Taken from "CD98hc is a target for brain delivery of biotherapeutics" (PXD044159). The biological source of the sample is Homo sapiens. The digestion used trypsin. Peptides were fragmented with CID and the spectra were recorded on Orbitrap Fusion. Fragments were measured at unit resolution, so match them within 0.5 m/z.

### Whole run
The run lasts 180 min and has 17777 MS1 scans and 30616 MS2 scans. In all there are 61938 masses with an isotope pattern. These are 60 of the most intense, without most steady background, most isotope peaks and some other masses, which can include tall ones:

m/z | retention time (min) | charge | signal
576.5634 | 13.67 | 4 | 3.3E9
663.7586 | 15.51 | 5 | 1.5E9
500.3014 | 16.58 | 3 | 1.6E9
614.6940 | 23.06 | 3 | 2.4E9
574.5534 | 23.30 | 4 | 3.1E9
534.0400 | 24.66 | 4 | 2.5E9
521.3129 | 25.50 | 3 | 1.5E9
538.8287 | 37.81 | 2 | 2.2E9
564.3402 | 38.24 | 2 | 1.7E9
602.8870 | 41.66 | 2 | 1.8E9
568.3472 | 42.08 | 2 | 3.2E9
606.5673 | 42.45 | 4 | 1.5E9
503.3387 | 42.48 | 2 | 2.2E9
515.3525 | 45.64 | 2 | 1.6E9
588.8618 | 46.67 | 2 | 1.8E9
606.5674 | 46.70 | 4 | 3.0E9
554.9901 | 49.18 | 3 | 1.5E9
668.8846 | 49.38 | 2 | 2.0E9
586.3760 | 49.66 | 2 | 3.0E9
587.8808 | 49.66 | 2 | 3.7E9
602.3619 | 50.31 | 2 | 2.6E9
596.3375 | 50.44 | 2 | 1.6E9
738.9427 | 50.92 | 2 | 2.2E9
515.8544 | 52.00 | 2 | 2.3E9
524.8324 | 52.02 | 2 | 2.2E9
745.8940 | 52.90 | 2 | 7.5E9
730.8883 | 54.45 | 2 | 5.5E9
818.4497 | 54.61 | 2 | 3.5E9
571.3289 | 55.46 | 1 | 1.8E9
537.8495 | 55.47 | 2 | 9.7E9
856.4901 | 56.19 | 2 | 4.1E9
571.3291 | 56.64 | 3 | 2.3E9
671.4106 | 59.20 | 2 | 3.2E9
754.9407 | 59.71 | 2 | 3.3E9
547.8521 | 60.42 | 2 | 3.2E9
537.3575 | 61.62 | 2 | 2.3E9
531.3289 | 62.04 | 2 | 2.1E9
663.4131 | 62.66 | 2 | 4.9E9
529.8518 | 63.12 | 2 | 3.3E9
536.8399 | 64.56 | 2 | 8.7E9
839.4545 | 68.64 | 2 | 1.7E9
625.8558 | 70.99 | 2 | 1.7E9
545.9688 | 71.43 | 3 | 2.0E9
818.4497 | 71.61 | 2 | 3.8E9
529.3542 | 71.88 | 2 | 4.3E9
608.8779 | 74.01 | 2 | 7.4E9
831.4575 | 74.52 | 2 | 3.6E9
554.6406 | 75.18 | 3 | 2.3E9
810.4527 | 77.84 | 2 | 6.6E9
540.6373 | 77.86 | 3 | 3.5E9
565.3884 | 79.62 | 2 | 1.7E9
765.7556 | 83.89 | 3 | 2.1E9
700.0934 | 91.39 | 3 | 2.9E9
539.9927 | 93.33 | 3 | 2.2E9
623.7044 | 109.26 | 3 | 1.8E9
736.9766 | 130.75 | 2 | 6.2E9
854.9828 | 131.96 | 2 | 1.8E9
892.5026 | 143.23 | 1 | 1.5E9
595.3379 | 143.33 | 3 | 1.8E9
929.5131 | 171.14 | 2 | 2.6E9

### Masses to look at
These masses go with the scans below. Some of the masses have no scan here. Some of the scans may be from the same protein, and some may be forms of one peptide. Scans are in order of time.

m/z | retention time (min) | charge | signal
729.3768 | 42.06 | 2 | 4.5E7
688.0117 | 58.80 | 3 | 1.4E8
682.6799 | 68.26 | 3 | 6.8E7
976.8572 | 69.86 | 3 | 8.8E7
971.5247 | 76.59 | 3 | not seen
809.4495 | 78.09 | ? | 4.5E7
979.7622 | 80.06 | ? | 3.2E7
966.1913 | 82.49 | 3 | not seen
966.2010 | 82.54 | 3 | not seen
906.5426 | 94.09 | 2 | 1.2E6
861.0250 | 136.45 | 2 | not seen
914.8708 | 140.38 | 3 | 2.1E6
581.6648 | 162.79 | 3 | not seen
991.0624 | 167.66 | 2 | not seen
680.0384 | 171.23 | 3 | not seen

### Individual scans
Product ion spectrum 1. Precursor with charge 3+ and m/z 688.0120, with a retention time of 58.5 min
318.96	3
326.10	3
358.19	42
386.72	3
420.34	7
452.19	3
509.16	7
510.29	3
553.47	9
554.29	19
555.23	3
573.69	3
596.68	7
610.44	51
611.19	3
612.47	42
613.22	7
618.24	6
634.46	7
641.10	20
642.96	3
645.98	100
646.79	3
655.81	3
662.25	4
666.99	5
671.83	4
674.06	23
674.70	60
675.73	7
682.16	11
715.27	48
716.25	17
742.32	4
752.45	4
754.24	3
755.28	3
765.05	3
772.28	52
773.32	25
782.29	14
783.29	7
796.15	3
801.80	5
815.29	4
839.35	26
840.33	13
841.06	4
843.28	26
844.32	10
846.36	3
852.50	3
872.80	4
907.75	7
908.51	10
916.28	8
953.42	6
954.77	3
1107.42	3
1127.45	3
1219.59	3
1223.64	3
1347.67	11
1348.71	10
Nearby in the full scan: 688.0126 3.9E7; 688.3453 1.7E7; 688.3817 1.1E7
Suggested sequence: (tmt)-GPP(ox)GPMGPP(ox)GLAGPP(ox)GESGR (doubtful, 35%)
Source protein: Collagen alpha-1(I) chain (COL1A1, P02452), if the peptide is right
What each peak is: [(358.19, "y7++"), (386.72, "y8++"), (553.47, "b10++"), (554.29, "b4+"), (555.23, "b4+ isotope"), (610.44, "b11++"), (612.47, "y13++"), (618.24, "y6+"), (641.10, "y14++"), (645.98, "b12++"), (674.70, "b13++"), (682.16, "p-H2O+++"), (715.27, "y7+"), (716.25, "y7+ isotope"), (754.24, "y8-H2O+"), (772.28, "y8+"), (773.32, "y8+ isotope"), (782.29, "b6+"), (839.35, "b7+"), (840.33, "b7+ isotope"), (843.28, "y9+"), (844.32, "y9+ isotope"), (908.51, "a8+"), (1219.59, "b11+"), (1223.64, "y13+"), (1347.67, "b13+"), (1348.71, "b13+ isotope")]

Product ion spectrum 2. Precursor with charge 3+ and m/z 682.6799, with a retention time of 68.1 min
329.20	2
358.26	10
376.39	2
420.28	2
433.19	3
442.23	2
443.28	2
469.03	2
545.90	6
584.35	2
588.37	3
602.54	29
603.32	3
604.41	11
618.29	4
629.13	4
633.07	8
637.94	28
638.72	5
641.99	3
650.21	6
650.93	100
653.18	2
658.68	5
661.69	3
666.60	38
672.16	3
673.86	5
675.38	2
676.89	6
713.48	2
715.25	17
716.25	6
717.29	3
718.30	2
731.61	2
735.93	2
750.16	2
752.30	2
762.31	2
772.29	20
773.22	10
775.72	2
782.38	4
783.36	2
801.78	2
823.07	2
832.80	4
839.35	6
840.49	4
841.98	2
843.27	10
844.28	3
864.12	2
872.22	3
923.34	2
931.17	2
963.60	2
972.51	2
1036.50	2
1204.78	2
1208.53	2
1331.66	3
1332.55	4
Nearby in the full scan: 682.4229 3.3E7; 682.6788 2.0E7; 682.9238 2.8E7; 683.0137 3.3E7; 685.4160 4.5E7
Suggested sequence: (tmt)-GPP(ox)GPMGPPGLAGPP(ox)GESGR (doubtful, 25%) / (tmt)-GPPGPM(ox)GPPGLAGPP(ox)GESGR (doubtful, 5%)
Positional isomers that this scan does not fully resolve.
Source protein: Collagen alpha-1(I) chain (COL1A1, P02452), if the peptide is right
What each peak is (top candidate): [(358.26, "y7++"), (545.90, "b10++"), (602.54, "b11++"), (604.41, "y13++"), (618.29, "y6+"), (637.94, "b12++"), (666.60, "b13++"), (715.25, "y7+"), (716.25, "y7+ isotope"), (772.29, "y8+"), (773.22, "y8+ isotope"), (782.38, "b6+"), (783.36, "b6+ isotope"), (839.35, "b7+"), (843.27, "y9+"), (844.28, "y9+ isotope"), (1331.66, "b13+"), (1332.55, "b13+ isotope")]

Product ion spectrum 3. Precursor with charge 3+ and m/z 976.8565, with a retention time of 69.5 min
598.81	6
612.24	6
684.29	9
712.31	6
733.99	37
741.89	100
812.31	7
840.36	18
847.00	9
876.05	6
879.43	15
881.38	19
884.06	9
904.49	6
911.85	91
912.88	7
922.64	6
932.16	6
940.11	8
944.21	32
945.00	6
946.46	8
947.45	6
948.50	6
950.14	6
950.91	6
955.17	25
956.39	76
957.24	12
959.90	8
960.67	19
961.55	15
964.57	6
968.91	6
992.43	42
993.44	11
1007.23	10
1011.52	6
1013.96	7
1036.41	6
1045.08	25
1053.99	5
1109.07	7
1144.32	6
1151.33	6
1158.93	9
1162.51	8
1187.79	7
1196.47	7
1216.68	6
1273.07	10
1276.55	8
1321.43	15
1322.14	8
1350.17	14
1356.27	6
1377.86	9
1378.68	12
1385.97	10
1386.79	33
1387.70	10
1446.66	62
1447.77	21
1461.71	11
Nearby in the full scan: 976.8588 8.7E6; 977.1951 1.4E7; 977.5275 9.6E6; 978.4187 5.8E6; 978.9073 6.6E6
Suggested sequence: (tmt)-GPP(ox)GSAGAP(ox)GK(tmt)DGLNGLP(ox)GPIGPP(ox)GP(ox)R (doubtful, 30%) / (tmt)-GPP(ox)GSAGAP(ox)GK(tmt)DGLNGLP(ox)GPIGP(ox)P(ox)GPR (doubtful, 30%)
Positional isomers that this scan does not fully resolve.
Source protein: Collagen alpha-1(I) chain (COL1A1, P02452), if the peptide is right
What each peak is (top candidate): [(612.24, "y6+"), (684.29, "b11++ or a6+"), (712.31, "b6+"), (741.89, "b12++"), (840.36, "b8+"), (879.43, "y9+"), (884.06, "b15++"), (959.90, "y17++ or b17-H2O++"), (968.91, "b17++"), (992.43, "y10+"), (993.44, "y10+ isotope"), (1045.08, "y19++ or b19-H2O++"), (1053.99, "b19++"), (1109.07, "y21++"), (1158.93, "b21++"), (1162.51, "y12+"), (1187.79, "b22++"), (1216.68, "y24++"), (1273.07, "y25++"), (1276.55, "y13+"), (1321.43, "b25++ or y26++"), (1377.86, "b26++"), (1446.66, "y15+"), (1447.77, "y15+ isotope")]

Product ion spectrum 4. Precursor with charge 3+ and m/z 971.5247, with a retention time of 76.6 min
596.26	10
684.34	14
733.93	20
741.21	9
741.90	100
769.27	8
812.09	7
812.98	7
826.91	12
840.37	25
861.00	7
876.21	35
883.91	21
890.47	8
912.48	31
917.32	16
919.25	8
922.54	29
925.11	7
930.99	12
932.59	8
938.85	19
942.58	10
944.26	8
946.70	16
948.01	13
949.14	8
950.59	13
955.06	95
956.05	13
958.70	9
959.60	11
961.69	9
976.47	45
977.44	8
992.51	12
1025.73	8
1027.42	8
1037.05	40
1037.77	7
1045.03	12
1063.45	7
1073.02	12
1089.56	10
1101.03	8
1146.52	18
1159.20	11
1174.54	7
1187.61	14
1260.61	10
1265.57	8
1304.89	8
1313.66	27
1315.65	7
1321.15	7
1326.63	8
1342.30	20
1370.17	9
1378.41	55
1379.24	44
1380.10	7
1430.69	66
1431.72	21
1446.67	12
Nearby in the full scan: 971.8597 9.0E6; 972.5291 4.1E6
Suggested sequence: (tmt)-GPP(ox)GSAGAP(ox)GK(tmt)DGLNGLP(ox)GPIGPP(ox)GPR (tentative, 60%)
Source protein: Collagen alpha-1(I) chain (COL1A1, P02452), if the peptide is right
What each peak is: [(596.26, "y6+"), (684.34, "b11++ or a6+"), (741.90, "b12++"), (769.27, "b7+"), (826.91, "b14++"), (840.37, "b8+"), (876.21, "y26+++"), (883.91, "b15++"), (912.48, "b16++"), (976.47, "y10+"), (977.44, "y10+ isotope"), (992.51, "b10-H2O+"), (1025.73, "b18++"), (1037.05, "y19++"), (1045.03, "b19-H2O++"), (1063.45, "y20-H2O++"), (1073.02, "y20++"), (1089.56, "y11+"), (1101.03, "y21++"), (1146.52, "y12+"), (1159.20, "b21++"), (1187.61, "b22++"), (1260.61, "y13+"), (1265.57, "y25++"), (1313.66, "y26++"), (1321.15, "b25++"), (1370.17, "b26++"), (1430.69, "y15+"), (1431.72, "y15+ isotope")]

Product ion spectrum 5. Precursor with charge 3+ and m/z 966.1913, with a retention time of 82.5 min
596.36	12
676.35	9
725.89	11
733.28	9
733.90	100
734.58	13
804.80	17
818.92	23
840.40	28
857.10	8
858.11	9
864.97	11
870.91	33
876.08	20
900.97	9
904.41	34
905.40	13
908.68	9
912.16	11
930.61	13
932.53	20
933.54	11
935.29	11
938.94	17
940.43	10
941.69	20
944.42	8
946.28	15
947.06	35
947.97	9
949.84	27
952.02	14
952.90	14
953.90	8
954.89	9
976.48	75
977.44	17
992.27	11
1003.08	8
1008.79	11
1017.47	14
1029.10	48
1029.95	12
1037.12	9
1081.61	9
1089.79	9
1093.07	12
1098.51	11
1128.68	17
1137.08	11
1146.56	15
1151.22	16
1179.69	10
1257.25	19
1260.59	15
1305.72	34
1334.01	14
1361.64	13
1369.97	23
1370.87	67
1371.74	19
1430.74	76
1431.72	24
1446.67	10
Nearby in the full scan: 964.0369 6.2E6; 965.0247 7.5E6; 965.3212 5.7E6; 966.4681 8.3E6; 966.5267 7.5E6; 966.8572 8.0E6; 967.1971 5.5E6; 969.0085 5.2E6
Suggested sequence: (tmt)-GPP(ox)GSAGAPGK(tmt)DGLNGLP(ox)GPIGPP(ox)GPR (tentative, 60%)
Source protein: Collagen alpha-1(I) chain (COL1A1, P02452), if the peptide is right
What each peak is: [(596.36, "y6+"), (676.35, "b11++"), (733.90, "b12++"), (818.92, "b14++"), (840.40, "b8+"), (870.91, "y26+++"), (876.08, "b15++"), (904.41, "b16++"), (952.02, "y17++ or b17-H2O++"), (976.48, "y10+"), (977.44, "y10+ isotope"), (1017.47, "b18++"), (1029.10, "y19++"), (1093.07, "y21++"), (1128.68, "y22++ or y12-H2O+"), (1146.56, "y12+"), (1151.22, "b21++"), (1179.69, "b22++"), (1257.25, "y25++"), (1260.59, "y13+"), (1305.72, "y26++"), (1361.64, "b26++"), (1430.74, "y15+"), (1431.72, "y15+ isotope")]

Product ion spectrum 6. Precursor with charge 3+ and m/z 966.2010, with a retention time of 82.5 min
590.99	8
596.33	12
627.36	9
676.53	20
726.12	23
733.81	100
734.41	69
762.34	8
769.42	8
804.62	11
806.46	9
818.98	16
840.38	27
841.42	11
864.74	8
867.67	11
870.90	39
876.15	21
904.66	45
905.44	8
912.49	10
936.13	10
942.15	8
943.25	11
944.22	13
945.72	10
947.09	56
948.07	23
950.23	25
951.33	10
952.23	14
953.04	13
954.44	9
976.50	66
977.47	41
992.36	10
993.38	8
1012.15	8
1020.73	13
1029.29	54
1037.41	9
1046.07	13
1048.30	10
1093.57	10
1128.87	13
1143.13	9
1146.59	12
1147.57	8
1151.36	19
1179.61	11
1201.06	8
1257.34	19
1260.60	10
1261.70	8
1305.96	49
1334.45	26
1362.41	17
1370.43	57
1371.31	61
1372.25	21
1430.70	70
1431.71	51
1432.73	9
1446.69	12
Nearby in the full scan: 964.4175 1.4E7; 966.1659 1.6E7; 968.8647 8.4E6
Suggested sequence: (tmt)-GPP(ox)GSAGAPGK(tmt)DGLNGLP(ox)GPIGPP(ox)GPR (doubtful, 30%)
Source protein: Collagen alpha-1(I) chain (COL1A1, P02452), if the peptide is right
What each peak is: [(596.33, "y6+"), (676.53, "b11++"), (733.81, "b12++"), (762.34, "b13++"), (769.42, "b7+"), (806.46, "y8+"), (818.98, "b14++"), (840.38, "b8+"), (841.42, "b8+ isotope"), (870.90, "y26+++"), (876.15, "b15++"), (904.66, "b16++"), (952.23, "y17++ or b17-H2O++"), (976.50, "y10+"), (977.47, "y10+ isotope"), (1029.29, "y19++"), (1046.07, "b19++"), (1093.57, "y21++"), (1128.87, "y22++"), (1146.59, "y12+"), (1147.57, "y12+ isotope"), (1151.36, "b21++"), (1179.61, "b22++"), (1201.06, "y24++"), (1257.34, "y25++"), (1260.60, "y13+"), (1261.70, "y13+ isotope"), (1305.96, "y26++"), (1430.70, "y15+"), (1431.71, "y15+ isotope")]

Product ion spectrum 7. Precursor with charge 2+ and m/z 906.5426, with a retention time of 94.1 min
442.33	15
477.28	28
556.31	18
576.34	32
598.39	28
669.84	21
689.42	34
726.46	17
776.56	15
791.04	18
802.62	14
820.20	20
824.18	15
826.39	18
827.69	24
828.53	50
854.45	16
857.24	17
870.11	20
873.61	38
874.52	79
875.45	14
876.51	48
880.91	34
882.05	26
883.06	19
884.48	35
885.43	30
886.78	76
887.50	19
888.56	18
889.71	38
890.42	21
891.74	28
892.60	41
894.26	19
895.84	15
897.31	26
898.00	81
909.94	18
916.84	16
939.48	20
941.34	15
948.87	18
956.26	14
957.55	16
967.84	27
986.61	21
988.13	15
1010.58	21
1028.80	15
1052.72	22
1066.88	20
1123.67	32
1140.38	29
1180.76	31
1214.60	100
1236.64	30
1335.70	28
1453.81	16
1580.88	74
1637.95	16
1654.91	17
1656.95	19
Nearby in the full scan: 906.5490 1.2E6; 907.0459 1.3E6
Suggested sequence: (tmt)-ETTAGHLALLVTK(tmt) (fairly confident, 90%)
Source protein: Solute carrier family 12 member 5 (SLC12A5, Q9H2X9)
What each peak is: [(477.28, "y2+"), (576.34, "y3+"), (689.42, "y4+"), (802.62, "y5+"), (826.39, "b6+"), (873.61, "y6+"), (897.31, "p-H2O++"), (939.48, "b7+"), (986.61, "y7+"), (1010.58, "b8+"), (1123.67, "y8+"), (1180.76, "y9+"), (1236.64, "b10+"), (1335.70, "b11+"), (1453.81, "y12+")]

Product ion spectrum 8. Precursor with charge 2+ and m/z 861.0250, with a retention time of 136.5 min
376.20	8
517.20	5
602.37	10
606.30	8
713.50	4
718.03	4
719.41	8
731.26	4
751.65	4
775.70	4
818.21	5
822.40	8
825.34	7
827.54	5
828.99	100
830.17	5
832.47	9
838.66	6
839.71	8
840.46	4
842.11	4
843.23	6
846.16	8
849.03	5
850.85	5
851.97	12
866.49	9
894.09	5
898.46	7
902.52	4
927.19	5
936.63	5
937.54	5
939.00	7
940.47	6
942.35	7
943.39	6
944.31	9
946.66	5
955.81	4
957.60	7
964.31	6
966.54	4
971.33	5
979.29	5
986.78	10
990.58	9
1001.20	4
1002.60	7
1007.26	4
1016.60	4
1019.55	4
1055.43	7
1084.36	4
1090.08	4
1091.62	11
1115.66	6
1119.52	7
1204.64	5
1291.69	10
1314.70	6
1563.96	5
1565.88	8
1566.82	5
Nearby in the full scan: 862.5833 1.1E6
Suggested sequence: (tmt)-SISITSALLTEK(tmt) (confident, 99%)
Source protein: CAP-Gly domain-containing linker protein 1 (CLIP1, P30622)
What each peak is: [(376.20, "y1+"), (517.20, "b3+"), (602.37, "a4+"), (606.30, "y3+"), (713.50, "b5-H2O+"), (719.41, "y4+"), (731.26, "b5+"), (832.47, "y5+"), (851.97, "p-H2O++"), (990.58, "y7+"), (1002.60, "b8+"), (1091.62, "y8+"), (1115.66, "b9+"), (1204.64, "y9+"), (1291.69, "y10+")]

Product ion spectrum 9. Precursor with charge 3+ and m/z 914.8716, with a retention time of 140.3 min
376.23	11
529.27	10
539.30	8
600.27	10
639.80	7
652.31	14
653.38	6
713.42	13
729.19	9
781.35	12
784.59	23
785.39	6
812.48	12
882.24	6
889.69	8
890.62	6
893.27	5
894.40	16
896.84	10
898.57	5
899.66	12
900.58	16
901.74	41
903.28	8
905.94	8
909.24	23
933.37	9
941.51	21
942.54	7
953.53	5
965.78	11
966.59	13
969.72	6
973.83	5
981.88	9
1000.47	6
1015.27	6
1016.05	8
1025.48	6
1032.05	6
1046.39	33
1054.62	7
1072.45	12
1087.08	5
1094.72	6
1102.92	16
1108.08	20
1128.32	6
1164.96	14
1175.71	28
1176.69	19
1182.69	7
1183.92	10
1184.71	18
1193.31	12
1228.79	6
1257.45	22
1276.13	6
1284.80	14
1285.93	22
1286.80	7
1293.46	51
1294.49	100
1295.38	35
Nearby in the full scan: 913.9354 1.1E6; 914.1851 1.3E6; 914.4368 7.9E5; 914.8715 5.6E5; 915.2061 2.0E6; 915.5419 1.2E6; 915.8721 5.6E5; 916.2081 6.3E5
Suggested sequence: (tmt)-GQNALVELQTQRPIALELYK(tmt) (confident, 99%)
Source protein: HBS1-like protein (HBS1L, Q9Y450)
What each peak is: [(376.23, "y1+"), (529.27, "b3+"), (539.30, "y2+"), (600.27, "b4+"), (652.31, "y3+"), (653.38, "y3+ isotope"), (713.42, "b5+"), (781.35, "y4+ or y11++"), (784.59, "b12++"), (812.48, "b6+"), (889.69, "b14++"), (894.40, "y5+"), (901.74, "y13++"), (909.24, "p-H2O+++"), (941.51, "b7+"), (942.54, "b7+ isotope"), (981.88, "b16++"), (1016.05, "y15++"), (1046.39, "b17++"), (1054.62, "b8+"), (1072.45, "y16++"), (1102.92, "b18++"), (1108.08, "y17++"), (1164.96, "y18++"), (1175.71, "y8+"), (1176.69, "y8+ isotope"), (1182.69, "b9+"), (1228.79, "y19++")]

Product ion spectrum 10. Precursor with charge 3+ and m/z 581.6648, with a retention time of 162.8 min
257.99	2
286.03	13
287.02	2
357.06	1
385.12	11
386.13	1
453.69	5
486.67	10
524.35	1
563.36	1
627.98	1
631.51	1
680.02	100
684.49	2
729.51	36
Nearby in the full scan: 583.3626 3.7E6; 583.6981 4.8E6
Suggested sequence: DGIVPFLQVFGHGK(tmt) (fairly confident, 90%)
Source protein: Solute carrier family 12 member 5 (SLC12A5, Q9H2X9) (or a close relative)
What each peak is: [(257.99, "a3+"), (286.03, "b3+"), (385.12, "b4+"), (386.13, "b4+ isotope"), (453.69, "y10+++"), (486.67, "y11+++"), (680.02, "y10++"), (684.49, "b13++"), (729.51, "y11++")]

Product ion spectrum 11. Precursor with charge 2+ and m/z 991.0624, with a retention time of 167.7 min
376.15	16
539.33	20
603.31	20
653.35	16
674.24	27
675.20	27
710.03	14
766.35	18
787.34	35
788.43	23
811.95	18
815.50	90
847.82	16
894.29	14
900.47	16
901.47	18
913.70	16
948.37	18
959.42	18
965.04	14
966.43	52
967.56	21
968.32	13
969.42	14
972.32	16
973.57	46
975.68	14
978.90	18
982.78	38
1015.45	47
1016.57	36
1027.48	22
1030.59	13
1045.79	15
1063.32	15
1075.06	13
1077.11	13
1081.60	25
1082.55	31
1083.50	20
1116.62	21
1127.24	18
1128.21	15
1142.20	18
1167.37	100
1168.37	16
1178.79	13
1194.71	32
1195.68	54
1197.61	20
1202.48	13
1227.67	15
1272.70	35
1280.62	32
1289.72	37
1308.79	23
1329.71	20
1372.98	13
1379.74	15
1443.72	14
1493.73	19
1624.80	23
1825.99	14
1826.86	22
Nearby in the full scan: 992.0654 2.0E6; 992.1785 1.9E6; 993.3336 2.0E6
Suggested sequence: (tmt)-QMNAIIDTVINYK(tmt) (confident, 99%)
Source protein: SWI/SNF-related matrix-associated actin-dependent regulator of chromatin subfamily A member 2 (SMARCA2, P51531)
What each peak is: [(376.15, "y1+"), (539.33, "y2+"), (603.31, "b3+"), (653.35, "y3+"), (674.24, "b4+"), (766.35, "y4+"), (787.34, "b5+"), (900.47, "b6+"), (966.43, "y6+"), (967.56, "y6+ isotope"), (982.78, "p-NH3++"), (1015.45, "b7+"), (1016.57, "b7+ isotope"), (1081.60, "y7+"), (1116.62, "b8+"), (1194.71, "y8+"), (1197.61, "b9-H2O+")]

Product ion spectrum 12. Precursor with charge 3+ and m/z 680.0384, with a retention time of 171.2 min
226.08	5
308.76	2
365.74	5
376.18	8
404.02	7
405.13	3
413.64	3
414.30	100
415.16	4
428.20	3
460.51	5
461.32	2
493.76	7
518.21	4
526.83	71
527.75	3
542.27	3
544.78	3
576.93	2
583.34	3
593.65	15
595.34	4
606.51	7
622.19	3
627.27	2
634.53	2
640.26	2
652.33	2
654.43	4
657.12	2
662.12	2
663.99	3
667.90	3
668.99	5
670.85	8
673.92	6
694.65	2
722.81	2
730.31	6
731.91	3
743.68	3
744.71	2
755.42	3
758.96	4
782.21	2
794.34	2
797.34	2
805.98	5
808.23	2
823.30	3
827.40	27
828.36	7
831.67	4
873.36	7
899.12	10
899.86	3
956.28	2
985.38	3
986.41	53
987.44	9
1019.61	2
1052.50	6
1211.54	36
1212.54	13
Suggested sequence: (tmt)-FDFSFLPQPPQEK(tmt) (confident, 99%)
Source protein: Collagen alpha-1(I) chain (COL1A1, P02452)
What each peak is: [(376.18, "y1+"), (414.30, "y5++"), (493.76, "b6++"), (526.83, "y7++"), (542.27, "b7++"), (583.34, "y8++"), (730.31, "y4+"), (827.40, "y5+"), (828.36, "y5+ isotope"), (873.36, "b5+"), (986.41, "b6+"), (987.44, "b6+ isotope"), (1052.50, "y7+"), (1211.54, "b8+"), (1212.54, "b8+ isotope")]

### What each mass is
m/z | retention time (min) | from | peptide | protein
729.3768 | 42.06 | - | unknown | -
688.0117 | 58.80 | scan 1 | (tmt)-GPP(ox)GPMGPP(ox)GLAGPP(ox)GESGR (only a guess) | COL1A1, if the peptide is right
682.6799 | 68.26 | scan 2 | (tmt)-GPP(ox)GPMGPPGLAGPP(ox)GESGR (only a guess) | COL1A1, if the peptide is right
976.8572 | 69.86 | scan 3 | (tmt)-GPP(ox)GSAGAP(ox)GK(tmt)DGLNGLP(ox)GPIGPP(ox)GP(ox)R (only a guess) | COL1A1, if the peptide is right
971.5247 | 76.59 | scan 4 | (tmt)-GPP(ox)GSAGAP(ox)GK(tmt)DGLNGLP(ox)GPIGPP(ox)GPR (uncertain) | COL1A1, if the peptide is right
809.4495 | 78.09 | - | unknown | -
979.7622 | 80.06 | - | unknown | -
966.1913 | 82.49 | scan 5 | (tmt)-GPP(ox)GSAGAPGK(tmt)DGLNGLP(ox)GPIGPP(ox)GPR (uncertain) | COL1A1, if the peptide is right
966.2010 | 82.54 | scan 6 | (tmt)-GPP(ox)GSAGAPGK(tmt)DGLNGLP(ox)GPIGPP(ox)GPR (only a guess) | COL1A1, if the peptide is right
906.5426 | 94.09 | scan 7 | (tmt)-ETTAGHLALLVTK(tmt) | SLC12A5
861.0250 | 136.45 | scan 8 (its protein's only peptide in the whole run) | (tmt)-SISITSALLTEK(tmt) | CLIP1 (rests on one peptide)
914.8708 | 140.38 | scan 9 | (tmt)-GQNALVELQTQRPIALELYK(tmt) | HBS1L
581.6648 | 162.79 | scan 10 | DGIVPFLQVFGHGK(tmt) | SLC12A5 (or a close relative)
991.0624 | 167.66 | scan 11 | (tmt)-QMNAIIDTVINYK(tmt) | SMARCA2
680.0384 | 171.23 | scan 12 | (tmt)-FDFSFLPQPPQEK(tmt) | COL1A1

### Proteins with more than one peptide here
- Scans 7 and 10: 2 peptides of Solute carrier family 12 member 5 (SLC12A5, Q9H2X9). These scans cover residues 539-552 and 820-832 of its 1139 residues. 1 of the peptides could also come from a close relative.